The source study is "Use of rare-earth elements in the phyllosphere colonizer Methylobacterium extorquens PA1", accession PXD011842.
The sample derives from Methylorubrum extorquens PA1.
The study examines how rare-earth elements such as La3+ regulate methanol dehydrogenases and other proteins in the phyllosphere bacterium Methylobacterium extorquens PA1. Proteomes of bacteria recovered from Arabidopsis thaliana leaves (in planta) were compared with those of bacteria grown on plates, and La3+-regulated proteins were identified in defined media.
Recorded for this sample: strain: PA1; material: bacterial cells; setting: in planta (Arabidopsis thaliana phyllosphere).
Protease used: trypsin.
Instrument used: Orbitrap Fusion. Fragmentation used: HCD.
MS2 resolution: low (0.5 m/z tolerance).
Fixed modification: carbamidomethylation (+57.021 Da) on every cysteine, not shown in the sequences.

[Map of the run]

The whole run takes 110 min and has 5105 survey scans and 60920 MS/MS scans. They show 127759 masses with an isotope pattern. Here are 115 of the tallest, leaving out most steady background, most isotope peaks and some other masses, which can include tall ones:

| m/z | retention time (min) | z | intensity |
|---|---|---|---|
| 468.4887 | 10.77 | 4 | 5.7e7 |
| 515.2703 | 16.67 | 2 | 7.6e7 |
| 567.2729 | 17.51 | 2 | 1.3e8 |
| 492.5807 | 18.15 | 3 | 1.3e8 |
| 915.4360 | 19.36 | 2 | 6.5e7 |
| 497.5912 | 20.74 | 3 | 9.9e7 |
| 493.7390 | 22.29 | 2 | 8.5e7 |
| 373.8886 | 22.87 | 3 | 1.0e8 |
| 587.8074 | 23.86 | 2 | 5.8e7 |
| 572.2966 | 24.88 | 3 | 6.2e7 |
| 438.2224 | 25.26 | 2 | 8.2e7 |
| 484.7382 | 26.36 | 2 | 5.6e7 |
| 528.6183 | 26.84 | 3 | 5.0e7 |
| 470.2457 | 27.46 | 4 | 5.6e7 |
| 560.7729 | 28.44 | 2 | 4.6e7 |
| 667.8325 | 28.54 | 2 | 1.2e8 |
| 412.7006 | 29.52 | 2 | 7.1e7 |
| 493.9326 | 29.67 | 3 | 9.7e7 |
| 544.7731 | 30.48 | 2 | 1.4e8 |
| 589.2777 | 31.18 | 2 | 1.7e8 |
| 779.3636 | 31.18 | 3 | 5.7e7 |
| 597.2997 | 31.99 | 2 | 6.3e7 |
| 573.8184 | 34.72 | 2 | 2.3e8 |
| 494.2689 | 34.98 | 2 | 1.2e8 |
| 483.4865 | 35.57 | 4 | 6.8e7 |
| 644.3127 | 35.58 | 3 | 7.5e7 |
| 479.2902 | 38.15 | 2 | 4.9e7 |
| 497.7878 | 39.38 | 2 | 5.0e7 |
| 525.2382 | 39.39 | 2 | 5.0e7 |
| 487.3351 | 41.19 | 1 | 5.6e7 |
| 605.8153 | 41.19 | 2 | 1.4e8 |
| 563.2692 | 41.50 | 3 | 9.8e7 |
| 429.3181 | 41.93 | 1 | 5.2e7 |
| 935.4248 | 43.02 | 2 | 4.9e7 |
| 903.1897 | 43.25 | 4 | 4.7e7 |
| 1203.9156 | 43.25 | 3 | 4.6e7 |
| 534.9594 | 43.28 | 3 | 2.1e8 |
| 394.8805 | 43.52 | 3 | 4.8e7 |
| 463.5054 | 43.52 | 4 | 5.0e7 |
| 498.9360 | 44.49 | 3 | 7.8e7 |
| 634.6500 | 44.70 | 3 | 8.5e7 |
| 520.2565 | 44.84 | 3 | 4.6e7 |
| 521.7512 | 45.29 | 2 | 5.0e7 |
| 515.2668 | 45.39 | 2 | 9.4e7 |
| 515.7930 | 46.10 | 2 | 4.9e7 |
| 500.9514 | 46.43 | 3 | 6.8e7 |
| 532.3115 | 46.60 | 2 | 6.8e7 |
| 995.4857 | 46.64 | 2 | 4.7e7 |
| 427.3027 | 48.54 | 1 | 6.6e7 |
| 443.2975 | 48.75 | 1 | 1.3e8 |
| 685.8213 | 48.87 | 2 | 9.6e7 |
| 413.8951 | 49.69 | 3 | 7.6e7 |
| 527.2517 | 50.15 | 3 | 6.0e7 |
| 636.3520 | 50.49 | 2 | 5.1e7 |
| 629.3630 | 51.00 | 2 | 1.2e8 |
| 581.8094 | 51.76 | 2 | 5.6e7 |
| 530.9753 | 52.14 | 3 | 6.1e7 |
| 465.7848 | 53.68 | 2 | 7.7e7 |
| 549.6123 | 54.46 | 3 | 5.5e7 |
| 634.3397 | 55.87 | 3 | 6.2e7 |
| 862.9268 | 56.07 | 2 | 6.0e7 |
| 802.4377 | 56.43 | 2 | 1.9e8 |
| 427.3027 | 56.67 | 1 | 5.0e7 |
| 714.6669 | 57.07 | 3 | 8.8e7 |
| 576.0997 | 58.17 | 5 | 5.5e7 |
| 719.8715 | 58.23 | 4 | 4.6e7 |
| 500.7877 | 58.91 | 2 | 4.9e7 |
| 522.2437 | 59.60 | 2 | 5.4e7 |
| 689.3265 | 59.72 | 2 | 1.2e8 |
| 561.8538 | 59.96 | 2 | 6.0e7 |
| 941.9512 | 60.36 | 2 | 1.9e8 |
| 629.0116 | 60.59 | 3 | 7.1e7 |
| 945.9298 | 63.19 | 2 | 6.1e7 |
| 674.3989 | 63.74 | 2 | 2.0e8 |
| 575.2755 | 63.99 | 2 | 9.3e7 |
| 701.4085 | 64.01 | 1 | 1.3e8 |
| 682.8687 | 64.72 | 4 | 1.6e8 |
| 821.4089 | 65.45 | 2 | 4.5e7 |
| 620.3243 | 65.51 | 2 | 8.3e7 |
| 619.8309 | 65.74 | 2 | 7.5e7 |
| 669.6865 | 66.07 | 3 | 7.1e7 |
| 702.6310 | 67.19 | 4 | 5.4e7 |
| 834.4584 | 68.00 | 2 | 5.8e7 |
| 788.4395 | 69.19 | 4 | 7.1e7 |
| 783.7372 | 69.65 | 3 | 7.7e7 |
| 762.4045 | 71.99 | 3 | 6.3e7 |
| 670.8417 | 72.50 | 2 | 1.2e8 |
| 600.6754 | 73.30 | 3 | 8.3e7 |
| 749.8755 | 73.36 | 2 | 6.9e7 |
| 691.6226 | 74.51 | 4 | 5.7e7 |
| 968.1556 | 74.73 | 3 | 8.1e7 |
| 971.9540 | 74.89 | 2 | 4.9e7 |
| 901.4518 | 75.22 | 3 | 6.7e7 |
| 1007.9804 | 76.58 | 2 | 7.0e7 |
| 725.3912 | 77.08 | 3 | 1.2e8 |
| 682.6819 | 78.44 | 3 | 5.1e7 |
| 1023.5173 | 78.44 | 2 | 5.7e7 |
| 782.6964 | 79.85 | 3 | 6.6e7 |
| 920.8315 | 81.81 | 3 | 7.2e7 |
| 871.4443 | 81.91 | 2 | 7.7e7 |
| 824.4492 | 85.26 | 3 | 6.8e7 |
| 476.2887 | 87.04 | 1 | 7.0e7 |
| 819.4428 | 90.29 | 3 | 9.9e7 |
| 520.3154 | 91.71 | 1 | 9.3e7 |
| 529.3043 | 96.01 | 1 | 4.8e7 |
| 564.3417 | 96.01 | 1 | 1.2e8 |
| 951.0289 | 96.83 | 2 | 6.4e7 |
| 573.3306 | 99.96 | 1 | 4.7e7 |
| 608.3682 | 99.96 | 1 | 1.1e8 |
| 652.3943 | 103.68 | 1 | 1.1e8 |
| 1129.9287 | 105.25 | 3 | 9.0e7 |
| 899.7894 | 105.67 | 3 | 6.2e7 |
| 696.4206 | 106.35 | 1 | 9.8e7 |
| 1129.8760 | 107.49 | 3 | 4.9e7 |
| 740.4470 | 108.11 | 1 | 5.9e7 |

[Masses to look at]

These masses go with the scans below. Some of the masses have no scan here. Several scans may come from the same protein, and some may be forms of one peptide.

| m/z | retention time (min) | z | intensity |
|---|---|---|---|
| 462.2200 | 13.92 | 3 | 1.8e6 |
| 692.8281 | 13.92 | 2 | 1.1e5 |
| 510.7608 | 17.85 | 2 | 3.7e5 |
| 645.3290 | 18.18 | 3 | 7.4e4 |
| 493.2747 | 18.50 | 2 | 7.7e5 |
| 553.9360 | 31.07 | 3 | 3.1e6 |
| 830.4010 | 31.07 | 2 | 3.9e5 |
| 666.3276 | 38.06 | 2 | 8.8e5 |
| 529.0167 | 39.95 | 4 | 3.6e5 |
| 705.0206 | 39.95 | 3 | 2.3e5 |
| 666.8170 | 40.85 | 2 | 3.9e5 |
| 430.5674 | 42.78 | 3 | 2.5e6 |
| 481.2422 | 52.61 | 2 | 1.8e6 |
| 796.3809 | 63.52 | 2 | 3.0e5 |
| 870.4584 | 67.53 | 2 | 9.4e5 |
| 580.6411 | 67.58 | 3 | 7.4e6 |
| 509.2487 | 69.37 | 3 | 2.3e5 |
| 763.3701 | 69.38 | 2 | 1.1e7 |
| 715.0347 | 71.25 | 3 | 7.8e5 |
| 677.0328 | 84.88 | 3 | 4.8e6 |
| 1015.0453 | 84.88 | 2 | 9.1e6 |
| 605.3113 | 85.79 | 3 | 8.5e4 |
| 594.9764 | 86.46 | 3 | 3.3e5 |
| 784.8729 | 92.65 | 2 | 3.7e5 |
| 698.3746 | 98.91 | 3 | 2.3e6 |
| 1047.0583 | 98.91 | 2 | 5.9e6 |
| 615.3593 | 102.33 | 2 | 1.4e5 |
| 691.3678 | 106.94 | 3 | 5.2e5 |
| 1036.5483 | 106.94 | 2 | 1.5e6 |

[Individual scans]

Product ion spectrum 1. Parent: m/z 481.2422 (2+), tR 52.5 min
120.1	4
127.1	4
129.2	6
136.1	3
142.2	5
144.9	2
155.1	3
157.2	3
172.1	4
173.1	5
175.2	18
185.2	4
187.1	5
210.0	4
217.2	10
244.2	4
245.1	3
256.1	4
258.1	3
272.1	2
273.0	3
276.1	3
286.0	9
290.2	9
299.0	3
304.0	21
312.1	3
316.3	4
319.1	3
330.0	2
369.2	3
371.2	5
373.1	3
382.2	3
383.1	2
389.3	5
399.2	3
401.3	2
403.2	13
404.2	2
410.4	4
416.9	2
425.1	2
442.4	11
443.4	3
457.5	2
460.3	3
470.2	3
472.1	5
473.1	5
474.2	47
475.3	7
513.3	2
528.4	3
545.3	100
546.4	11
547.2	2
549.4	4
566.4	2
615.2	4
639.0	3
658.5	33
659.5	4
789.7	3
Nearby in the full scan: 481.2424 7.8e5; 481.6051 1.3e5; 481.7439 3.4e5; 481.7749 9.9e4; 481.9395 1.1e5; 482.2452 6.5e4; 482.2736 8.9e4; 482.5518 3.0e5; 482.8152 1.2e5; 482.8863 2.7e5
Assigned peaks: 175.2 -> y(1) +R | 290.2 -> y(2) +D | 403.2 -> y(3) +I | 474.2 -> y(4) +A | 545.3 -> y(5) +A | 658.5 -> y(6) +L | 173.1 -> b(2) +GD | 304.0 -> b(3) +M | 157.2 -> y(1)-18 | 155.1 -> b(2)-18 | 286.0 -> b(3)-18 | 399.2 -> b(4)-18 | 470.2 -> b(5)-18 | 276.1 -> a(3) | 404.2 -> y(3) 13C | 475.3 -> y(4) 13C | 546.4 -> y(5) 13C | 659.5 -> y(6) 13C
Shortlist:
* GDMLAAIDR [confident]
From: Dihydrolipoyllysine-residue succinyltransferase component of 2-oxoglutarate dehydrogenase complex (odhB, A0AAX3WJI1, Methylorubrum extorquens)

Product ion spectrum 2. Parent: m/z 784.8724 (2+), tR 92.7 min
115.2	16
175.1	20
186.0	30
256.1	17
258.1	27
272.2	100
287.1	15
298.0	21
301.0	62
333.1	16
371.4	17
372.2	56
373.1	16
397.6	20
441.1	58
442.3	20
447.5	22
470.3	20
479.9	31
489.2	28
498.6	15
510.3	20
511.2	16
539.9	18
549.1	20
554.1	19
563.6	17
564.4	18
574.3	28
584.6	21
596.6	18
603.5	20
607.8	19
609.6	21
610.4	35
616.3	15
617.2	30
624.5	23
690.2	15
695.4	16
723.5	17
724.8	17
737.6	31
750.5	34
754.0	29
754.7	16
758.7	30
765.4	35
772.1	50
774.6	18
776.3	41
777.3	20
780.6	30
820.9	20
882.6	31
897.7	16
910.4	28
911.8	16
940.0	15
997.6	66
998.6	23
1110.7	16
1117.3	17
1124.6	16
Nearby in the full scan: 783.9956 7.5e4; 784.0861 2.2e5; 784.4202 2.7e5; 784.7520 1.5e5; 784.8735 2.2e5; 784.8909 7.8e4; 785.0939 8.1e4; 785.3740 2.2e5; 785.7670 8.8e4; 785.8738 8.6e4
Assigned peaks: 175.1 -> y(1) +R | 603.5 -> y(5) | 750.5 -> y(6) +F | 910.4 -> y(7) +C | 997.6 -> y(8) +S | 1110.7 -> y(9) +L | 115.2 -> b(1) +[Carbamyl]-A | 186.0 -> b(2) +A | 301.0 -> b(3) +D | 372.2 -> b(4) +A | 441.1 -> b(5)-18 | 776.3 -> precursor-18^2+ | 373.1 -> b(4) 13C | 998.6 -> y(8) 13C
Shortlist:
* [Carbamyl]-AADASLSCFSEIVR [probable]
From: Phasin family protein (KEC54_12570, A0AAX3WL84, Methylorubrum extorquens)

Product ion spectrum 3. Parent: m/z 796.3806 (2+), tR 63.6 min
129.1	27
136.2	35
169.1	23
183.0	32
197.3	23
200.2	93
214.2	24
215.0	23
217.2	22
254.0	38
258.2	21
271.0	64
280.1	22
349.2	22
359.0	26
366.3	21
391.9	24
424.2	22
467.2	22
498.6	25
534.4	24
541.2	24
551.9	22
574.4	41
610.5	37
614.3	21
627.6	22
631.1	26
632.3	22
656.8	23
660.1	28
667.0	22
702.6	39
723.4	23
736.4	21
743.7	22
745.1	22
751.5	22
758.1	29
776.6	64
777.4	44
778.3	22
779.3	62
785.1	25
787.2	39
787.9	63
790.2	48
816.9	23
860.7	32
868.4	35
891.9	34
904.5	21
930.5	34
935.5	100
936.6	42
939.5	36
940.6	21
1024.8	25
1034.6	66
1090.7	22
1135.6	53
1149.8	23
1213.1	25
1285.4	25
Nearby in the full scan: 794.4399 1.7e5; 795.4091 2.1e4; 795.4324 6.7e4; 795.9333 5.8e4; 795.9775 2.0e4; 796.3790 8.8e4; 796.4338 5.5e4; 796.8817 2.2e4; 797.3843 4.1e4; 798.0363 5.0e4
Assigned peaks: 777.4 -> y(7) | 935.5 -> y(9) +SA | 1034.6 -> y(10) +V | 1135.6 -> y(11) +T | 200.2 -> b(2) +AQ | 541.2 -> b(5)-17 | 868.4 -> b(9)-18 | 787.2 -> precursor-18^2+ | 778.3 -> y(7) 13C | 936.6 -> y(9) 13C
Shortlist:
* AQAWTVSAADVAMDR [confident]
From: Chromosomal replication initiator protein DnaA domain-containing protein (KEC54_11790, A0AAX3WMV5, Methylorubrum extorquens)

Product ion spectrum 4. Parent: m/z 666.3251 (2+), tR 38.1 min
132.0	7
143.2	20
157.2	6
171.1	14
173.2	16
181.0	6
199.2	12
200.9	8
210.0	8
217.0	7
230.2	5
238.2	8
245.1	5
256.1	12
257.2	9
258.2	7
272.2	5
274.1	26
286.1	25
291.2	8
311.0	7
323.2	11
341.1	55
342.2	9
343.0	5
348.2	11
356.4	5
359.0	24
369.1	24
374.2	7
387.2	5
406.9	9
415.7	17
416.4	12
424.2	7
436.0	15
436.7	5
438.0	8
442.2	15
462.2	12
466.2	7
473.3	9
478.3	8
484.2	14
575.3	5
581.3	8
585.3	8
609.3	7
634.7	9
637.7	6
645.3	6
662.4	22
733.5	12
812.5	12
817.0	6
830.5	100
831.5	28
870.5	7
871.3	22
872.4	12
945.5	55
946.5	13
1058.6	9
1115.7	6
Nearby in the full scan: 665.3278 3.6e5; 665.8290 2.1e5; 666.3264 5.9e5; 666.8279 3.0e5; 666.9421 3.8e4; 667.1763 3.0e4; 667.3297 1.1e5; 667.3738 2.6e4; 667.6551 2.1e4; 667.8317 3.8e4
Assigned peaks: 291.2 -> y(3) +SGK | 348.2 -> y(4) +G | 462.2 -> y(5) +N | 575.3 -> y(6) +L | 662.4 -> y(7) +S | 733.5 -> y(8) +A | 830.5 -> y(9) +P | 415.7 -> y(9)^2+ | 945.5 -> y(10) +D | 473.3 -> y(10)^2+ | 1058.6 -> y(11) +I | 1115.7 -> y(12) +G | 217.0 -> b(2) +ES | 274.1 -> b(3) +G | 387.2 -> b(4) +I | 870.5 -> b(9) | 645.3 -> y(7)-17 | 812.5 -> y(9)-18 | 406.9 -> y(9)-18^2+ | 199.2 -> b(2)-18 | 256.1 -> b(3)-18 | 369.1 -> b(4)-18 | 484.2 -> b(5)-18 | 581.3 -> b(6)-18 | 831.5 -> y(9) 13C | 946.5 -> y(10) 13C
Shortlist:
* ESGIDPASLNGSGK [confident]
From: Dihydrolipoyllysine-residue succinyltransferase component of 2-oxoglutarate dehydrogenase complex (odhB, A0AAX3WJI1, Methylorubrum extorquens)

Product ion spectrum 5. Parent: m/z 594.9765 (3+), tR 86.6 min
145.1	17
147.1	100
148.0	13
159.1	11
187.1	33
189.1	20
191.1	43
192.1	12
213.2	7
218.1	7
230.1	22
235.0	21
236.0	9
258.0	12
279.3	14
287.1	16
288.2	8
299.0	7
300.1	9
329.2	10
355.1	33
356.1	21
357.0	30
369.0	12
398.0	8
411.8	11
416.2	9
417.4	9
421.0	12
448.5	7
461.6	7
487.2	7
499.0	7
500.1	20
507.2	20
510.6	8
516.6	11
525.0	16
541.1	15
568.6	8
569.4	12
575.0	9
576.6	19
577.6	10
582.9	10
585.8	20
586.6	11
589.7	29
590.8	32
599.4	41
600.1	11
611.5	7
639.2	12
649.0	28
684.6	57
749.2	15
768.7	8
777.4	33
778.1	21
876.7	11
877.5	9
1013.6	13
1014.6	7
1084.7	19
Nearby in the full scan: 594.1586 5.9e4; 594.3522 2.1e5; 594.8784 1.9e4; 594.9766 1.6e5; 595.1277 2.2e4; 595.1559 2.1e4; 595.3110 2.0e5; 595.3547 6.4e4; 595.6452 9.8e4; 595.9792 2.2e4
Assigned peaks: 147.1 -> y(1) +K | 218.1 -> y(2) +A | 1013.6 -> y(9) | 507.2 -> y(9)^2+ | 1084.7 -> y(10) +A | 599.4 -> y(11)^2+ +L | 649.0 -> y(12)^2+ +V | 684.6 -> y(13)^2+ +A | 749.2 -> y(14)^2+ +E | 777.4 -> y(15)^2+ +G | 230.1 -> b(2) +[Carbamyl]-GE | 287.1 -> b(3) +G | 416.2 -> b(4) +E | 487.2 -> b(5) +A | 329.2 -> y(3)-17 | 582.9 -> b(11)-18^2+ | 1014.6 -> y(9) 13C
Shortlist:
* [Carbamyl]-GEGEAVLAHFQALAQAK [likely]
From: Phasin family protein (KEC54_12570, A0AAX3WL84, Methylorubrum extorquens), if the peptide is right

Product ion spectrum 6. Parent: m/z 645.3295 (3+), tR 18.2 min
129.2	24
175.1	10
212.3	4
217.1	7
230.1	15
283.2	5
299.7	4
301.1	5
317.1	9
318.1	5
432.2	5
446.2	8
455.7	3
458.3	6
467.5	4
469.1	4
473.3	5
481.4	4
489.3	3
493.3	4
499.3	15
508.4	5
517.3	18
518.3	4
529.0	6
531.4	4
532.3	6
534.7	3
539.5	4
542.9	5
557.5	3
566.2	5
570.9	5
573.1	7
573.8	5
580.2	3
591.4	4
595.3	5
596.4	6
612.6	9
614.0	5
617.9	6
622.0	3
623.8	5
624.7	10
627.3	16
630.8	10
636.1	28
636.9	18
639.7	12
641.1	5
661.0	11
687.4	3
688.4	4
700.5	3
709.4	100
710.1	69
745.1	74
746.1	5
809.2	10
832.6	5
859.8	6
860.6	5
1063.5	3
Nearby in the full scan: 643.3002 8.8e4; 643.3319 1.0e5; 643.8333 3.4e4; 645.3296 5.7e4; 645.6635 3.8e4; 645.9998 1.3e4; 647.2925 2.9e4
Assigned peaks: 175.1 -> y(1) +R | 317.1 -> y(3) +AA | 432.2 -> y(4) +D | 612.6 -> y(12)^2+ | 661.0 -> y(13)^2+ +P | 709.4 -> y(14)^2+ +P | 745.1 -> y(15)^2+ +A | 217.1 -> b(2) +SE | 446.2 -> b(4) +TK | 517.3 -> b(5) +A | 627.3 -> y(6)-17 | 499.3 -> b(5)-18 | 489.3 -> a(5) | 809.2 -> y(16)^2+ or b(16)^2+
Shortlist:
* SETKAPPPRAPSAPDDAAR [confident]
From: Dihydrolipoyllysine-residue succinyltransferase component of 2-oxoglutarate dehydrogenase complex (odhB, A0AAX3WJI1, Methylorubrum extorquens)

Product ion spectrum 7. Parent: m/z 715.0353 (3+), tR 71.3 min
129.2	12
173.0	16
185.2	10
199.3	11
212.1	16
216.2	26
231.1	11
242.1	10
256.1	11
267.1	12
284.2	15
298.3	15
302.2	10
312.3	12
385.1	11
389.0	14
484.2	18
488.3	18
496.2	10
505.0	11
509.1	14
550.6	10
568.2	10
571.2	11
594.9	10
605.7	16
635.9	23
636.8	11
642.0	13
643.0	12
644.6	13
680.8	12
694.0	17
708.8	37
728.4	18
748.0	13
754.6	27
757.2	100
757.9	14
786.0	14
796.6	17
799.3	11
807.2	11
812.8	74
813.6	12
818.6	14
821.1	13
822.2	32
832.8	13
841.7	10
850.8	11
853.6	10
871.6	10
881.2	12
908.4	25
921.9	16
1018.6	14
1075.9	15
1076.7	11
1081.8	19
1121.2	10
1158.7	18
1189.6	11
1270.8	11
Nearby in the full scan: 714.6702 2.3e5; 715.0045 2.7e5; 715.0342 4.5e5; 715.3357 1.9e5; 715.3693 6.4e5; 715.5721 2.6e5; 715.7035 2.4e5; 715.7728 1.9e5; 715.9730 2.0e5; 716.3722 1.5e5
Assigned peaks: 818.6 -> y(9) | 1018.6 -> y(11) +SI | 1075.9 -> y(12) +G | 594.9 -> y(13)^2+ +L | 644.6 -> y(14)^2+ +V | 708.8 -> y(16)^2+ +GA | 757.2 -> y(17)^2+ +P | 921.9 -> y(20)^2+ +TVE | 173.0 -> b(2) +DG | 302.2 -> b(3) +E | 728.4 -> b(7) | 129.2 -> y(1)-18 | 812.8 -> y(18)-18^2+ | 284.2 -> b(3)-18 | 484.2 -> b(5)-18 | 1076.7 -> y(12) 13C
Shortlist:
* DGETVEPGAVLGSIVEGGKGSGK [confident]
From: Dihydrolipoyllysine-residue succinyltransferase component of 2-oxoglutarate dehydrogenase complex (odhB, A0AAX3WJI1, Methylorubrum extorquens)

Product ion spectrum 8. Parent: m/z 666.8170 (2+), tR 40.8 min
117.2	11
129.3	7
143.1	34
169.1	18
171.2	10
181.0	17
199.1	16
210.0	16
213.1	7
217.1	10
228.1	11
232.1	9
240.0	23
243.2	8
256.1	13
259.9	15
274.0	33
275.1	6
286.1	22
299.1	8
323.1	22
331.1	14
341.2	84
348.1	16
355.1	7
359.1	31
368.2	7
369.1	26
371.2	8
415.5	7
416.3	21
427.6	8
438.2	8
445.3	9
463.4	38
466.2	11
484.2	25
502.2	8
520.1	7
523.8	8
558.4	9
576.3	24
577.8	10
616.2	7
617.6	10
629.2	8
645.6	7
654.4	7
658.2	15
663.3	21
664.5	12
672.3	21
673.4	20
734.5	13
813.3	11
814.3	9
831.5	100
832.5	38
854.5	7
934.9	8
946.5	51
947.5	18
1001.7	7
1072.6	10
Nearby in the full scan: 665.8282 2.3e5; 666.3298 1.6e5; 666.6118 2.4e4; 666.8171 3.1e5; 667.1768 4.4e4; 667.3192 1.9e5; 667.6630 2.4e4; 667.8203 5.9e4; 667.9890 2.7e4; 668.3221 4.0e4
Compared with scan 4, the neutral mass is about 0.98 Da heavier. Shared peaks include that scan's b(2), b(3) and y(4).
Assigned peaks: 348.1 -> y(4) | 463.4 -> y(5) +N[Deamidated] | 576.3 -> y(6) +L | 663.3 -> y(7) +S | 734.5 -> y(8) +A | 831.5 -> y(9) +P | 416.3 -> y(9)^2+ | 946.5 -> y(10) +D | 217.1 -> b(2) +ES | 274.0 -> b(3) +G | 502.2 -> b(5) +ID | 129.3 -> y(1)-18 | 445.3 -> y(5)-18 | 813.3 -> y(9)-18 | 199.1 -> b(2)-18 | 256.1 -> b(3)-18 | 369.1 -> b(4)-18 | 484.2 -> b(5)-18 | 664.5 -> y(7) 13C | 832.5 -> y(9) 13C | 947.5 -> y(10) 13C
Shortlist:
* ESGIDPASLN[Deamidated]GSGK [confident]
From: Dihydrolipoyllysine-residue succinyltransferase component of 2-oxoglutarate dehydrogenase complex (odhB, A0AAX3WJI1, Methylorubrum extorquens)

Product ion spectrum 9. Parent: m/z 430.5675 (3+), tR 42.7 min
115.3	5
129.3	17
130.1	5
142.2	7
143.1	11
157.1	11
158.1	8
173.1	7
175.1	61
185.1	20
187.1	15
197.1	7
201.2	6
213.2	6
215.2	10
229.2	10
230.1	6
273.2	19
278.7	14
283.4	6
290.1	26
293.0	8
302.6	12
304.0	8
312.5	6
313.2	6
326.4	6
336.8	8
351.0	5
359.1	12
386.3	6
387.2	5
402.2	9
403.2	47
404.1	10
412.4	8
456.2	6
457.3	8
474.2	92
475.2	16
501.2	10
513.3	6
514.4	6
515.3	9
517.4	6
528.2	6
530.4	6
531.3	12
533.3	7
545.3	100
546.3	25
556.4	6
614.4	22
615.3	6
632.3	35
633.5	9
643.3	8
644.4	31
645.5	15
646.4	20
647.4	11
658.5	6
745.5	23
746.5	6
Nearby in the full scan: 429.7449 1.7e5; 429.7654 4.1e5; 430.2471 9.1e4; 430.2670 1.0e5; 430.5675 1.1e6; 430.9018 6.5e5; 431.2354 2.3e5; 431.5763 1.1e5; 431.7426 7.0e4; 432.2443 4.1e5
Against scan 1, the neutral mass is about 328.21 Da heavier. The peaks in common include scan 1's y(1), y(2), y(3), y(4), y(5) and y(6). Shifted by that mass: scan 1's b(2) to 501.2 (b(5) here), b(3) to 632.3 (b(6) here).
Assigned peaks: 175.1 -> y(1) +R | 290.1 -> y(2) +D | 403.2 -> y(3) +I | 474.2 -> y(4) +A | 545.3 -> y(5) +A | 658.5 -> y(6) +L | 201.2 -> b(2) +VT | 501.2 -> b(5) +KGD | 632.3 -> b(6) +M | 745.5 -> b(7) +L | 157.1 -> y(1)-18 | 457.3 -> y(4)-17 | 173.1 -> a(2) | 273.2 -> y(5)^2+ or y(2)-17 | 404.1 -> y(3) 13C | 475.2 -> y(4) 13C | 546.3 -> y(5) 13C | 633.5 -> b(6) 13C | 746.5 -> b(7) 13C
Shortlist:
* VTKGDMLAAIDR [confident]
From: Dihydrolipoyllysine-residue succinyltransferase component of 2-oxoglutarate dehydrogenase complex (odhB, A0AAX3WJI1, Methylorubrum extorquens)

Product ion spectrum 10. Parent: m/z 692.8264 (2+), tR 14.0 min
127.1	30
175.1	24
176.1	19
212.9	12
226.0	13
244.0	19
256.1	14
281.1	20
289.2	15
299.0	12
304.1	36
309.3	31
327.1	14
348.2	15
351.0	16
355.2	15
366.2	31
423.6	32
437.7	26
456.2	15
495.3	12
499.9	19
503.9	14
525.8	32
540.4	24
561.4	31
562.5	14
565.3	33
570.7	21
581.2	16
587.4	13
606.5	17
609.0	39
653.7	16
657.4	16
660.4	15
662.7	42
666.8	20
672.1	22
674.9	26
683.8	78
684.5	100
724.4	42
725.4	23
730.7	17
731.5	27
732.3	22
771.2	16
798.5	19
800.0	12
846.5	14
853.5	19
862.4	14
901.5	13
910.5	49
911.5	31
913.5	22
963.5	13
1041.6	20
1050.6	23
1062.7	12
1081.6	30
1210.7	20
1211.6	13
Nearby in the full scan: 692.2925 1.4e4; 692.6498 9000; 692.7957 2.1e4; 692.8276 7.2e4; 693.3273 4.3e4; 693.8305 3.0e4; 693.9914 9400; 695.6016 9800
Assigned peaks: 175.1 -> y(1) +R | 304.1 -> y(2) +E | 660.4 -> y(5) +ARE | 731.5 -> y(6) +A | 366.2 -> y(6)^2+ | 846.5 -> y(7) +D | 423.6 -> y(7)^2+ | 565.3 -> y(10)^2+ +APD | 609.0 -> y(11)^2+ +S | 657.4 -> y(12)^2+ +P | 256.1 -> b(3) +APS | 327.1 -> b(4) +A | 1081.6 -> b(11) | 1210.7 -> b(12) +E | 1041.6 -> y(9)-17 | 309.3 -> b(4)-18 | 683.8 -> precursor-18^2+ | 1211.6 -> b(12) 13C
Shortlist:
* APSAPDDAAREER [confident]
From: Dihydrolipoyllysine-residue succinyltransferase component of 2-oxoglutarate dehydrogenase complex (odhB, A0AAX3WJI1, Methylorubrum extorquens)

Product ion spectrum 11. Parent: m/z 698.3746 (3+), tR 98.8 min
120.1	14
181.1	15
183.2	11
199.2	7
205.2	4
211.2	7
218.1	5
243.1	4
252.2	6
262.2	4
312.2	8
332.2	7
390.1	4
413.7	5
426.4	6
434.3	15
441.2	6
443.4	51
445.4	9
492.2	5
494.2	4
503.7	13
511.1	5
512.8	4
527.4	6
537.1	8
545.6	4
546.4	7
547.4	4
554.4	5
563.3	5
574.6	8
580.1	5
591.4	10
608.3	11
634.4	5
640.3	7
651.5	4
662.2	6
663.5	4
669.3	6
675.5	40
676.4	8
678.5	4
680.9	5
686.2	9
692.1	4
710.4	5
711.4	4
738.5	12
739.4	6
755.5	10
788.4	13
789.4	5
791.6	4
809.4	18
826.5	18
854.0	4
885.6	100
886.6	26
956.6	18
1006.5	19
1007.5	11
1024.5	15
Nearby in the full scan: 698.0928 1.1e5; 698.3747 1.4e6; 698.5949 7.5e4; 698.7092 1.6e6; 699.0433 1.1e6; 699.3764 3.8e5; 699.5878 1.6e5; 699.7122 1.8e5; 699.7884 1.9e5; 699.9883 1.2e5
Assigned peaks: 218.1 -> y(2) +AK | 332.2 -> y(3) +N | 445.4 -> y(4) +I | 574.6 -> y(5) +E | 675.5 -> y(6) +T | 788.4 -> y(7) +L | 885.6 -> y(8) +P | 443.4 -> y(8)^2+ | 956.6 -> y(9) +A | 634.4 -> y(12)^2+ +PTL | 205.2 -> b(2) +FG | 390.1 -> b(4) +AN | 537.1 -> b(5) +F | 608.3 -> b(6) +A | 755.5 -> b(7) +F | 826.5 -> b(8) +A | 1024.5 -> b(10) +PT | 591.4 -> b(6)-17 | 738.5 -> b(7)-17 | 809.4 -> b(8)-17 | 1006.5 -> b(10)-18 | 503.7 -> b(10)-18^2+ | 120.1 -> imm F | 676.4 -> y(6) 13C | 739.4 -> b(7)-17 13C | 789.4 -> y(7) 13C | 886.6 -> y(8) 13C | 1007.5 -> b(10)-18 13C
Shortlist:
* FGANFAFAPTLAPLTEINAK [confident]
From: Phasin family protein (KEC54_12570, A0AAX3WL84, Methylorubrum extorquens)

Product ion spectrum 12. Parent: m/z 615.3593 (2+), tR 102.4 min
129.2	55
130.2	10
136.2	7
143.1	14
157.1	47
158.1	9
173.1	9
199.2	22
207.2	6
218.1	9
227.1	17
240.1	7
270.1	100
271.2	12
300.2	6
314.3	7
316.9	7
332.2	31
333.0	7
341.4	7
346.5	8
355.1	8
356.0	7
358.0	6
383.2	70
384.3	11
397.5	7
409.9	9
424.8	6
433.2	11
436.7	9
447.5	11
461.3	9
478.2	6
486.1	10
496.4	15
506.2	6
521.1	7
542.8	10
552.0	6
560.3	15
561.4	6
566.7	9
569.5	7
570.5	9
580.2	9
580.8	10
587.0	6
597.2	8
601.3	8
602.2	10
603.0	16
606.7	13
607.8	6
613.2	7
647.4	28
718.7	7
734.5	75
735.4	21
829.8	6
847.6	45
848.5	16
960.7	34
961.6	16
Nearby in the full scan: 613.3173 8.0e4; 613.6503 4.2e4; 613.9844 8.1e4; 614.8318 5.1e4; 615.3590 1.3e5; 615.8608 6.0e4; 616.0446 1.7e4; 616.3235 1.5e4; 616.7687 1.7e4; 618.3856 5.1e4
Assigned peaks: -
Shortlist: unassigned

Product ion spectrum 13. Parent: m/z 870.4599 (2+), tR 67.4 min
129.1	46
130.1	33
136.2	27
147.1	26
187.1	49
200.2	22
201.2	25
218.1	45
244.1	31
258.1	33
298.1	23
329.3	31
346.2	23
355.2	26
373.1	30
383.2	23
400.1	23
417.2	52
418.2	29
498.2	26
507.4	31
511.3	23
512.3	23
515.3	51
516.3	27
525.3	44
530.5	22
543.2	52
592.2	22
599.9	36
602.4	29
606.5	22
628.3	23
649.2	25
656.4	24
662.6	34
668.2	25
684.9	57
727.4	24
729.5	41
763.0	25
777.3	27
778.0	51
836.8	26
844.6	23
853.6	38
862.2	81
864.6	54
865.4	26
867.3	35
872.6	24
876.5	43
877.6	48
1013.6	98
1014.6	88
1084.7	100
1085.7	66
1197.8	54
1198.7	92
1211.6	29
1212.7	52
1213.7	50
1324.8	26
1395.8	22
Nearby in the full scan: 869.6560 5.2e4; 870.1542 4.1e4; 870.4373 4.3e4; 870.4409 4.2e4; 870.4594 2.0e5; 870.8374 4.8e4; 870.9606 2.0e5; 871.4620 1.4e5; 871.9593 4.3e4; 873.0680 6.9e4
Assigned peaks: 147.1 -> y(1) +K | 218.1 -> y(2) +A | 346.2 -> y(3) +Q | 417.2 -> y(4) +A | 530.5 -> y(5) +L | 729.5 -> y(7) +QA | 876.5 -> y(8) +F | 1013.6 -> y(9) +H | 507.4 -> y(9)^2+ | 1084.7 -> y(10) +A | 1197.8 -> y(11) +L | 649.2 -> y(12)^2+ +V | 777.3 -> y(15)^2+ +GEA | 187.1 -> b(2) +GE | 244.1 -> b(3) +G | 373.1 -> b(4) +E | 543.2 -> b(6) +AV | 656.4 -> b(7) +L | 727.4 -> b(8) +A | 864.6 -> b(9) +H | 662.6 -> b(13)^2+ | 129.1 -> y(1)-18 | 200.2 -> y(2)-18 | 201.2 -> y(2)-17 | 400.1 -> y(4)-17 | 355.2 -> b(4)-18 | 525.3 -> b(6)-18 | 628.3 -> a(7) | 865.4 -> b(9) 13C | 1085.7 -> y(10) 13C
Shortlist:
* GEGEAVLAHFQALAQAK [confident]
From: Phasin family protein (KEC54_12570, A0AAX3WL84, Methylorubrum extorquens)

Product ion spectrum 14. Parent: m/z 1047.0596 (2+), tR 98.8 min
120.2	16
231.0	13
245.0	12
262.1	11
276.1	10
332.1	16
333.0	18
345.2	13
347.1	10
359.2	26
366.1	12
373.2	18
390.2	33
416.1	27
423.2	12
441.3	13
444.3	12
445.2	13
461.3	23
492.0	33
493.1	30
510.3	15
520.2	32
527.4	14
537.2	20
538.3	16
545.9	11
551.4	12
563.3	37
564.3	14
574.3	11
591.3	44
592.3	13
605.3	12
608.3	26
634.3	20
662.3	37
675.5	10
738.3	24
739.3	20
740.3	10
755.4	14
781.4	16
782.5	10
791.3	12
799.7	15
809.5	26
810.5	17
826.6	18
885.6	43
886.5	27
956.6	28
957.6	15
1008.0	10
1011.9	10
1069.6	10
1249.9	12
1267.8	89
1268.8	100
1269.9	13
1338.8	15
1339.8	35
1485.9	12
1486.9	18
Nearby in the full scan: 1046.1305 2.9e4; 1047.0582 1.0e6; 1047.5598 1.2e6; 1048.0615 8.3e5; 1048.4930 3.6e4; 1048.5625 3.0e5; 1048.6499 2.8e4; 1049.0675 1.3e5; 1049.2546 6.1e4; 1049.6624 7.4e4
The same neutral mass as scan 11, at another charge and at about the same time. The peaks in common include that scan's b(7), y(3), y(4), y(5), y(6), y(8), y(9) and y(12)^2+.
Assigned peaks: 332.1 -> y(3) +NAK | 445.2 -> y(4) +I | 574.3 -> y(5) +E | 675.5 -> y(6) +T | 885.6 -> y(8) +PL | 956.6 -> y(9) +A | 1069.6 -> y(10) +L | 1267.8 -> y(12) +PT | 634.3 -> y(12)^2+ | 1338.8 -> y(13) +A | 1485.9 -> y(14) +F | 276.1 -> b(3) +FGA | 390.2 -> b(4) +N | 537.2 -> b(5) +F | 608.3 -> b(6) +A | 755.4 -> b(7) +F | 373.2 -> b(4)-17 | 520.2 -> b(5)-17 | 591.3 -> b(6)-17 | 738.3 -> b(7)-17 | 809.5 -> b(8)-17 | 592.3 -> b(6)-17 13C | 810.5 -> b(8)-17 13C | 886.5 -> y(8) 13C | 957.6 -> y(9) 13C
Shortlist:
* FGANFAFAPTLAPLTEINAK [confident]
From: Phasin family protein (KEC54_12570, A0AAX3WL84, Methylorubrum extorquens)

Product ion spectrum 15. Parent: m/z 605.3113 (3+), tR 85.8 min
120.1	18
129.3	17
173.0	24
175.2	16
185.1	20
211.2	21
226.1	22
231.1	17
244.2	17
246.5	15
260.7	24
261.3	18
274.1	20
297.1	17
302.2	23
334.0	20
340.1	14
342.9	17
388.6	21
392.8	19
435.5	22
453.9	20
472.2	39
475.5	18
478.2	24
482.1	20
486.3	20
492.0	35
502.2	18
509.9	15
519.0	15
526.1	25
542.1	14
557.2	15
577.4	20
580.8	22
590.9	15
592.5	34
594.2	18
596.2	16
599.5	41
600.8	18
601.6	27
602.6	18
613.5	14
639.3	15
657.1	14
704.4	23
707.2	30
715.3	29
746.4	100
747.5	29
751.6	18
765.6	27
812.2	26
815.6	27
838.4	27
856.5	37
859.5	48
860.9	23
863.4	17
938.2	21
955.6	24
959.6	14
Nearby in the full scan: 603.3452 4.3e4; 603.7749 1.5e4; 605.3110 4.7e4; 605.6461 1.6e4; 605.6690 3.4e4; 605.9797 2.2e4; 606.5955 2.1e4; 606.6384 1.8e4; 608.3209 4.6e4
Against scan 7, this peptide measures about 329.17 Da lighter. The peaks in common include that scan's b(2) and b(3). Moved by the same mass, divided by the ion's charge: that scan's y(12) to 746.4 (y(8) here), y(17)^2+ to 592.5 (y(13)^2+ here).
Assigned peaks: 261.3 -> y(3) +GGK | 746.4 -> y(8) | 859.5 -> y(9) +L | 592.5 -> y(13)^2+ | 657.1 -> y(14)^2+ +E | 173.0 -> b(2) +DG | 302.2 -> b(3) +E | 502.2 -> b(5) +TV | 856.5 -> b(9) | 955.6 -> b(10) +V | 478.2 -> b(10)^2+ | 244.2 -> y(3)-17 | 472.2 -> y(5)-17 | 274.1 -> a(3) | 599.5 -> precursor-18^3+ | 747.5 -> y(8) 13C
Shortlist:
* DGETVEPGAVLGSIVEGGK [confident]
From: Dihydrolipoyllysine-residue succinyltransferase component of 2-oxoglutarate dehydrogenase complex (odhB, A0AAX3WJI1, Methylorubrum extorquens)

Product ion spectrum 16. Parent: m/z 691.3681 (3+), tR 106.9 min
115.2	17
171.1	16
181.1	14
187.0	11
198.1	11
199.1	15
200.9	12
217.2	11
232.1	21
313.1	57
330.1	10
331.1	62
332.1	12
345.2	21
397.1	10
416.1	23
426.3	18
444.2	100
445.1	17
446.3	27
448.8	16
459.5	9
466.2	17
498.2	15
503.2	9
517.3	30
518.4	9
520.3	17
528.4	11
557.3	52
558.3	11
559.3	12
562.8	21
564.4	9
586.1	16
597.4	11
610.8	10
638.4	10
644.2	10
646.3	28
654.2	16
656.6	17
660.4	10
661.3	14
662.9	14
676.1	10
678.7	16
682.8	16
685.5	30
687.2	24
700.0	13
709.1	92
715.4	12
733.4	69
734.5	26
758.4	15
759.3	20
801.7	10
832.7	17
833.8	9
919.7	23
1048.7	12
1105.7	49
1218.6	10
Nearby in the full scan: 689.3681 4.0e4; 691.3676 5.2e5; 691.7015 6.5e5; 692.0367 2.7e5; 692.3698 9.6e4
Assigned peaks: 232.1 -> y(2) +GR | 345.2 -> y(3) +I | 446.3 -> y(4) +T | 517.3 -> y(5) +A | 646.3 -> y(6) +E | 733.4 -> y(7) +S | 832.7 -> y(8) +V | 919.7 -> y(9) +S | 1048.7 -> y(10) +E | 1105.7 -> y(11) +G | 1218.6 -> y(12) +L | 660.4 -> y(13)^2+ +T | 709.1 -> y(14)^2+ +P | 758.4 -> y(15)^2+ +V | 115.2 -> b(1) +[Carbamyl]-A | 331.1 -> b(3) +TD | 444.2 -> b(4) +I | 557.3 -> b(5) +L | 715.4 -> y(7)-18 | 198.1 -> b(2)-18 | 313.1 -> b(3)-18 | 426.3 -> b(4)-18 | 638.4 -> b(6)-18 | 685.5 -> precursor-18^3+ | 445.1 -> b(4) 13C | 518.4 -> y(5) 13C | 558.3 -> b(5) 13C | 734.5 -> y(7) 13C | 833.8 -> y(8) 13C
Shortlist:
* [Carbamyl]-ATDILVPTLGESVSEATIGR [probable]
From: Dihydrolipoyllysine-residue succinyltransferase component of 2-oxoglutarate dehydrogenase complex (odhB, A0AAX3WJI1, Methylorubrum extorquens)

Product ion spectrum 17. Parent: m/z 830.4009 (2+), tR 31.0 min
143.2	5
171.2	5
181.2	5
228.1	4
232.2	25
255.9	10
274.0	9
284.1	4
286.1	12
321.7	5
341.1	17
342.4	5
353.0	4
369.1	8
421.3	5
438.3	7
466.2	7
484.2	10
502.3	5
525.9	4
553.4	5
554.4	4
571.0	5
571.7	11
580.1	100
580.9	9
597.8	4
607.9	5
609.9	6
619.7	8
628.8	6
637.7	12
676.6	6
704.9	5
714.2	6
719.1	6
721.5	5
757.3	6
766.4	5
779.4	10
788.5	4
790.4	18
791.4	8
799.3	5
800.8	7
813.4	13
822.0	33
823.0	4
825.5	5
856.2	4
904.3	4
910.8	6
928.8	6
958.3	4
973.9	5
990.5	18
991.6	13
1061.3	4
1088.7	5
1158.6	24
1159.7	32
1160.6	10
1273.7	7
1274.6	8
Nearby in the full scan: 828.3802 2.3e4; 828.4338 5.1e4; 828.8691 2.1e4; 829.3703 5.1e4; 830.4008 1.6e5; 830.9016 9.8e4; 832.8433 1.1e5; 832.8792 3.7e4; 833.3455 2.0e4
Relative to scan 4, the neutral mass is about 328.15 Da heavier. Shared peaks include scan 4's b(3). Shifted by that mass, divided by the ion's charge: scan 4's y(5) to 790.4 (y(8) here), y(7) to 990.5 (y(10) here), y(9) to 1158.6 (y(12) here), y(9)^2+ to 580.1 (y(12)^2+ here), y(10) to 1273.7 (y(13) here).
Assigned peaks: 232.2 -> y(2) +GR | 790.4 -> y(8) | 990.5 -> y(10) +SL | 1158.6 -> y(12) +PA | 580.1 -> y(12)^2+ | 1273.7 -> y(13) +D | 637.7 -> y(13)^2+ | 274.0 -> b(3) +ESG | 502.3 -> b(5) +ID | 757.3 -> b(8) +PAS | 369.1 -> b(4)-18 | 484.2 -> b(5)-18 | 791.4 -> y(8) 13C | 991.6 -> y(10) 13C
Shortlist:
* ESGIDPASLNGSGKDGR [confident]
From: Dihydrolipoyllysine-residue succinyltransferase component of 2-oxoglutarate dehydrogenase complex (odhB, A0AAX3WJI1, Methylorubrum extorquens)

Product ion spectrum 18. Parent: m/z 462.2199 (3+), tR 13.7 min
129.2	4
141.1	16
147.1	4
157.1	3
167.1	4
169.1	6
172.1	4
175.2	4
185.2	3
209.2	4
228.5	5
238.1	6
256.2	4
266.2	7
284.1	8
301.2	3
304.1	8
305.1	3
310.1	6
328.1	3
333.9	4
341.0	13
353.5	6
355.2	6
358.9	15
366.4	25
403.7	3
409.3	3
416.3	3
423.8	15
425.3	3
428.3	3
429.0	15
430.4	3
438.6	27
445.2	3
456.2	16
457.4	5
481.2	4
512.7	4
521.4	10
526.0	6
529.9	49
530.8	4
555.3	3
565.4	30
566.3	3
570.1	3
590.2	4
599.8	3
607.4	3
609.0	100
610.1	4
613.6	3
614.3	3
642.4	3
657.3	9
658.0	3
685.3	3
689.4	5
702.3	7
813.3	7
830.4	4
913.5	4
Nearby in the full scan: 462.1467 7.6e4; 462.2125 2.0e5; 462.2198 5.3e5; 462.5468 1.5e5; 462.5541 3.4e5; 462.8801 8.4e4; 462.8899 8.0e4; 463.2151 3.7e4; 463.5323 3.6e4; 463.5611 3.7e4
The same neutral mass as scan 10, at another charge and at about the same time. Shared peaks include scan 10's b(3), y(1), y(2), y(6)^2+, y(7)^2+, y(10)^2+, y(11)^2+ and y(12)^2+.
Assigned peaks: 175.2 -> y(1) +R | 304.1 -> y(2) +E | 366.4 -> y(6)^2+ | 423.8 -> y(7)^2+ +D | 481.2 -> y(8)^2+ +D | 529.9 -> y(9)^2+ +P | 565.4 -> y(10)^2+ +A | 609.0 -> y(11)^2+ +S | 657.3 -> y(12)^2+ +P | 438.6 -> y(12)^3+ | 169.1 -> b(2) +AP | 256.2 -> b(3) +S | 642.4 -> y(5)-18 | 238.1 -> b(3)-18 | 141.1 -> a(2) | 456.2 -> precursor-18^3+
Shortlist:
* APSAPDDAAREER [confident]
From: Dihydrolipoyllysine-residue succinyltransferase component of 2-oxoglutarate dehydrogenase complex (odhB, A0AAX3WJI1, Methylorubrum extorquens)

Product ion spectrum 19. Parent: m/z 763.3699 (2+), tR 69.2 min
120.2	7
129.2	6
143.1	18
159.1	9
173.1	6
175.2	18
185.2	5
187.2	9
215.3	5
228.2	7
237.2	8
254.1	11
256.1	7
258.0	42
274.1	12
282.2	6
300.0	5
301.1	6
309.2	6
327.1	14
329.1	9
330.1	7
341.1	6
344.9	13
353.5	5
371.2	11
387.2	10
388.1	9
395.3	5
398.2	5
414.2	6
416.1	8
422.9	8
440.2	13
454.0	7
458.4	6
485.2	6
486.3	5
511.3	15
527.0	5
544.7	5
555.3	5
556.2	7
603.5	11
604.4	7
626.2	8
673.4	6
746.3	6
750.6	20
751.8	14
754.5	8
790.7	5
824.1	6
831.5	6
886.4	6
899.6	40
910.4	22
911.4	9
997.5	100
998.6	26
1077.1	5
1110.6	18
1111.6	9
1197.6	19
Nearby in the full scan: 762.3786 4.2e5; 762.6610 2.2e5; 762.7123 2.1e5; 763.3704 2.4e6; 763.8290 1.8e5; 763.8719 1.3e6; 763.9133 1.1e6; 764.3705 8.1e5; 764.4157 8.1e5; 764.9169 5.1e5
Compared with scan 2, this peptide measures about 43.00 Da lighter. Recurring here: scan 2's y(1), y(5), y(6), y(7), y(8) and y(9). Moved by the same mass: that scan's b(2) to 143.1, b(3) to 258.0, b(4) to 329.1.
Assigned peaks: 175.2 -> y(1) +R | 274.1 -> y(2) +V | 387.2 -> y(3) +I | 603.5 -> y(5) +SE | 750.6 -> y(6) +F | 910.4 -> y(7) +C | 997.5 -> y(8) +S | 1110.6 -> y(9) +L | 1197.6 -> y(10) +S | 143.1 -> b(2) +AA | 258.0 -> b(3) +D | 329.1 -> b(4) +A | 416.1 -> b(5) +S | 256.1 -> y(2)-18 | 398.2 -> b(5)-18 | 511.3 -> b(6)-18 | 301.1 -> a(4) | 754.5 -> precursor-18^2+ | 120.2 -> imm F | 911.4 -> y(7) 13C | 998.6 -> y(8) 13C | 1111.6 -> y(9) 13C
Shortlist:
* AADASLSCFSEIVR [confident]
From: Phasin family protein (KEC54_12570, A0AAX3WL84, Methylorubrum extorquens)

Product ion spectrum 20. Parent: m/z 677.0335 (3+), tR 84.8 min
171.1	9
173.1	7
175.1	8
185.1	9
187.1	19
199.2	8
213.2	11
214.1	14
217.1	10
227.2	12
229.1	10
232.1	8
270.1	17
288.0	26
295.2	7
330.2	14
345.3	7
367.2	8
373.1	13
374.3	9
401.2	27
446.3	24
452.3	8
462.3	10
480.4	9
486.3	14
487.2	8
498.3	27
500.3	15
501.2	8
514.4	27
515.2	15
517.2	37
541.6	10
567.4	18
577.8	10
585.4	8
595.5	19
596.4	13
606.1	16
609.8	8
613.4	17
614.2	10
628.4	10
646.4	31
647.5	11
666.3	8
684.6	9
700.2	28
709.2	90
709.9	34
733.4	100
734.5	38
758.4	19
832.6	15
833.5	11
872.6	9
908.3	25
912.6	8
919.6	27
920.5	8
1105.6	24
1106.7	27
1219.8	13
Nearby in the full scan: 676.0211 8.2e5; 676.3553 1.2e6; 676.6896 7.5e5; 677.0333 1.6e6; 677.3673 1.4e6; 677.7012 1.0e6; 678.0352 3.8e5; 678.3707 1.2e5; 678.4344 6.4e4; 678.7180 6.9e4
Compared with scan 16, this peptide measures about 43.00 Da lighter. Recurring here: that scan's y(5), y(6), y(7), y(8), y(9), y(11), y(14)^2+ and y(15)^2+. Moved by the same mass: that scan's b(3) to 288.0, b(4) to 401.2, b(5) to 514.4.
Assigned peaks: 175.1 -> y(1) +R | 232.1 -> y(2) +G | 345.3 -> y(3) +I | 446.3 -> y(4) +T | 517.2 -> y(5) +A | 646.4 -> y(6) +E | 733.4 -> y(7) +S | 367.2 -> y(7)^2+ | 832.6 -> y(8) +V | 919.6 -> y(9) +S | 1105.6 -> y(11) +GE | 609.8 -> y(12)^2+ +L | 709.2 -> y(14)^2+ +PT | 758.4 -> y(15)^2+ +V | 173.1 -> b(2) +AT | 288.0 -> b(3) +D | 401.2 -> b(4) +I | 514.4 -> b(5) +L | 613.4 -> b(6) +V | 214.1 -> y(2)-18 | 500.3 -> y(5)-17 | 628.4 -> y(6)-18 | 270.1 -> b(3)-18 | 486.3 -> a(5) | 585.4 -> a(6) | 647.5 -> y(6) 13C | 734.5 -> y(7) 13C | 920.5 -> y(9) 13C
Shortlist:
* ATDILVPTLGESVSEATIGR [confident]
From: Dihydrolipoyllysine-residue succinyltransferase component of 2-oxoglutarate dehydrogenase complex (odhB, A0AAX3WJI1, Methylorubrum extorquens)

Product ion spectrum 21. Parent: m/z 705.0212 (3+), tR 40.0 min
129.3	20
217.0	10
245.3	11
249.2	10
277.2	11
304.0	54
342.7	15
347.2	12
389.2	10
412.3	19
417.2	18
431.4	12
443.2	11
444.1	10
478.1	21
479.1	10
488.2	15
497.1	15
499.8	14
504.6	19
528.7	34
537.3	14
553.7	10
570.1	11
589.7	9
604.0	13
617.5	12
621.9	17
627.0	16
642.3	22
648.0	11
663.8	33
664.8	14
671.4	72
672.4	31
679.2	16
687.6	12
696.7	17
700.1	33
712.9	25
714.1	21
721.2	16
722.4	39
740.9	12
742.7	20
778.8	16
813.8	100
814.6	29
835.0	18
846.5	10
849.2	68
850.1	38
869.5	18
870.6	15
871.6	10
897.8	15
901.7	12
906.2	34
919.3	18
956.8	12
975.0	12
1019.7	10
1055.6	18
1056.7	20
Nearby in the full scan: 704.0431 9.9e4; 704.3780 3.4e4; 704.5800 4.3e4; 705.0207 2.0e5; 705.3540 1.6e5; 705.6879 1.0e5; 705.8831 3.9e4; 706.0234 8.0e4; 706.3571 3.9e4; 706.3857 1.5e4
Assigned peaks: 671.4 -> y(6) | 870.6 -> y(8) +KA | 499.8 -> y(9)^2+ +Q | 1055.6 -> y(10) +G | 528.7 -> y(10)^2+ | 663.8 -> y(12)^2+ +RN[Deamidated] | 813.8 -> y(15)^2+ +AID | 849.2 -> y(16)^2+ +A | 417.2 -> b(4) | 488.2 -> b(5) +A | 871.6 -> y(8) 13C
Shortlist:
* GDMLAAIDRN[Deamidated]GQKAPAQEAR [probable]
From: Dihydrolipoyllysine-residue succinyltransferase component of 2-oxoglutarate dehydrogenase complex (odhB, A0AAX3WJI1, Methylorubrum extorquens)

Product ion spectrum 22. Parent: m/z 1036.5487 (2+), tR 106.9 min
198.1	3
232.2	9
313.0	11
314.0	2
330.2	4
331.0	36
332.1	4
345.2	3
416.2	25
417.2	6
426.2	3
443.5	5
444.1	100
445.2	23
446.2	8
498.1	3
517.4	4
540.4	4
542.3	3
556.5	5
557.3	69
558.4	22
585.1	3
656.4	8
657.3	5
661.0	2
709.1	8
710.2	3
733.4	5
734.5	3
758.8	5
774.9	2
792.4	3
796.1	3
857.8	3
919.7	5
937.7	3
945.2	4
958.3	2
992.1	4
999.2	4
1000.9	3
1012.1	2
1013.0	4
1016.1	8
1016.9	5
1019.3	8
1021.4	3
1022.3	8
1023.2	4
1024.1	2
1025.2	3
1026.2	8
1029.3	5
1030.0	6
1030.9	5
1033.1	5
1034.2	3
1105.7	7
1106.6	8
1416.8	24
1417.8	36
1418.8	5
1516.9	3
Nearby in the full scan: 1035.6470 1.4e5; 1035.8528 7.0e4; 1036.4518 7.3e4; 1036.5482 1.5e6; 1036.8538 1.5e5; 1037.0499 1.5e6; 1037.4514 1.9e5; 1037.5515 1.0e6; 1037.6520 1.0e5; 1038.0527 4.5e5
Same neutral mass as scan 16, at another charge and at about the same time. Shared peaks include that scan's b(5), y(2), y(3), y(5), y(7), y(9), y(11) and y(14)^2+.
Assigned peaks: 232.2 -> y(2) +GR | 345.2 -> y(3) +I | 517.4 -> y(5) +AT | 733.4 -> y(7) +SE | 919.7 -> y(9) +SV | 1105.7 -> y(11) +GE | 1416.8 -> y(14) +PTL | 709.1 -> y(14)^2+ | 331.0 -> b(3) +[Carbamyl]-ATD | 444.1 -> b(4) +I | 557.3 -> b(5) +L | 656.4 -> b(6) +V | 198.1 -> b(2)-18 | 313.0 -> b(3)-18 | 426.2 -> b(4)-18 | 416.2 -> a(4) | 445.2 -> b(4) 13C | 558.4 -> b(5) 13C
Shortlist:
* [Carbamyl]-ATDILVPTLGESVSEATIGR [probable]
From: Dihydrolipoyllysine-residue succinyltransferase component of 2-oxoglutarate dehydrogenase complex (odhB, A0AAX3WJI1, Methylorubrum extorquens)

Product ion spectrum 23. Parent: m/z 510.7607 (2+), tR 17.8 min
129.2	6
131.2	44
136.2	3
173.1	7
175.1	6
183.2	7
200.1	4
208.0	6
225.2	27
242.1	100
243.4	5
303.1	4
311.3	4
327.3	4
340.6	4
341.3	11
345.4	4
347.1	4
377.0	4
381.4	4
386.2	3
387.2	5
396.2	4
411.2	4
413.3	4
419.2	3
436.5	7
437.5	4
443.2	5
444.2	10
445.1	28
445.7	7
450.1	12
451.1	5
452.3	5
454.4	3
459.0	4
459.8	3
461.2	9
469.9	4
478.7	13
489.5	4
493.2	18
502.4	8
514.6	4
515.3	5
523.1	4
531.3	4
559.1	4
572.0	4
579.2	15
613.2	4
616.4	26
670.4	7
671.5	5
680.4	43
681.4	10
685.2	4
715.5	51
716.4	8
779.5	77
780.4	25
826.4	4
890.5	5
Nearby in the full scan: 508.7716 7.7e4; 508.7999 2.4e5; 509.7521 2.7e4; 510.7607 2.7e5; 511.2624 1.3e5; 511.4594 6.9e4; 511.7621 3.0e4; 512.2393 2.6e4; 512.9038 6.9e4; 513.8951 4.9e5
Assigned peaks: 175.1 -> y(1) +R | 303.1 -> y(2) +Q | 450.1 -> y(3) +M[Oxidation] | 579.2 -> y(4) +E | 680.4 -> y(5) +T | 779.5 -> y(6) +V | 242.1 -> b(2) +LQ | 341.3 -> b(3) +V | 890.5 -> y(7)-17 | 445.1 -> y(7)-18^2+ | 225.2 -> b(2)-17 | 681.4 -> y(5) 13C | 780.4 -> y(6) 13C
Shortlist:
* LQVTEM[Oxidation]QR [confident]
From: Phasin family protein (KEC54_12570, A0AAX3WL84, Methylorubrum extorquens)

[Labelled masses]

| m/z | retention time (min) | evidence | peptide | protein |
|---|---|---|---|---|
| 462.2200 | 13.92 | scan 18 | APSAPDDAAREER | odhB |
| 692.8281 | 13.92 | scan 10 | APSAPDDAAREER | odhB |
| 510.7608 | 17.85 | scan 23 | LQVTEM[Oxidation]QR | Phasin family protein (A0AAX3WL84) |
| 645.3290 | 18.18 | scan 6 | SETKAPPPRAPSAPDDAAR | odhB |
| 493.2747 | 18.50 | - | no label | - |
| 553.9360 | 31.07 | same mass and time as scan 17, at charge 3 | ESGIDPASLNGSGKDGR | odhB |
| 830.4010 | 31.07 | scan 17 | ESGIDPASLNGSGKDGR | odhB |
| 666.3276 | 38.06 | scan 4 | ESGIDPASLNGSGK | odhB |
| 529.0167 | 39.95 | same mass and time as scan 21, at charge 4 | GDMLAAIDRN[Deamidated]GQKAPAQEAR | odhB |
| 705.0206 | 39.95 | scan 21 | GDMLAAIDRN[Deamidated]GQKAPAQEAR | odhB |
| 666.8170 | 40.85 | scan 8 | ESGIDPASLN[Deamidated]GSGK | odhB |
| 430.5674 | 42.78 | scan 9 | VTKGDMLAAIDR | odhB |
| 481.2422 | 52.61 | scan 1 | GDMLAAIDR | odhB |
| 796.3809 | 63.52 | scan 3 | AQAWTVSAADVAMDR | Chromosomal replication initiator protein DnaA domain-containing protein (A0AAX3WMV5) |
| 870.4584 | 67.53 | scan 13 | GEGEAVLAHFQALAQAK | Phasin family protein (A0AAX3WL84) |
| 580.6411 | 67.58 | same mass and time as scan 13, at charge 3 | GEGEAVLAHFQALAQAK | Phasin family protein (A0AAX3WL84) |
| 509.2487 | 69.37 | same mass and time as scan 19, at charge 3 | AADASLSCFSEIVR | Phasin family protein (A0AAX3WL84) |
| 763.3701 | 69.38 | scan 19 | AADASLSCFSEIVR | Phasin family protein (A0AAX3WL84) |
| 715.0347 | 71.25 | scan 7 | DGETVEPGAVLGSIVEGGKGSGK | odhB |
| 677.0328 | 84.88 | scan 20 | ATDILVPTLGESVSEATIGR | odhB |
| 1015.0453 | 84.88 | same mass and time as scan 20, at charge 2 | ATDILVPTLGESVSEATIGR | odhB |
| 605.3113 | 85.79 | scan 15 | DGETVEPGAVLGSIVEGGK | odhB |
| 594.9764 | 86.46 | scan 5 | [Carbamyl]-GEGEAVLAHFQALAQAK (uncertain) | Phasin family protein (A0AAX3WL84), if the peptide is right |
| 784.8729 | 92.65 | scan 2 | [Carbamyl]-AADASLSCFSEIVR | Phasin family protein (A0AAX3WL84) |
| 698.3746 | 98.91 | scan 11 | FGANFAFAPTLAPLTEINAK | Phasin family protein (A0AAX3WL84) |
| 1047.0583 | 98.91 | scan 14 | FGANFAFAPTLAPLTEINAK | Phasin family protein (A0AAX3WL84) |
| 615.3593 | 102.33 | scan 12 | no label | - |
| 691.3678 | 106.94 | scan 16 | [Carbamyl]-ATDILVPTLGESVSEATIGR | odhB |
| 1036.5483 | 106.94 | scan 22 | [Carbamyl]-ATDILVPTLGESVSEATIGR | odhB |

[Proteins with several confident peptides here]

- Scans 1, 4, 6, 7, 8, 9, 10, 15, 16, 17, 18, 20, 21 and 22: 10 peptides of Dihydrolipoyllysine-residue succinyltransferase component of 2-oxoglutarate dehydrogenase complex (odhB, A0AAX3WJI1, Methylorubrum extorquens). These scans cover residues 2-21, 63-85 and 154-215 of its 442 residues.
- Scans 2, 11, 13, 14, 19 and 23: 4 peptides of Phasin family protein (KEC54_12570, A0AAX3WL84, Methylorubrum extorquens). These scans cover residues 167-186, 193-209 and 217-238 of its 250 residues. Scan 5 may belong here too.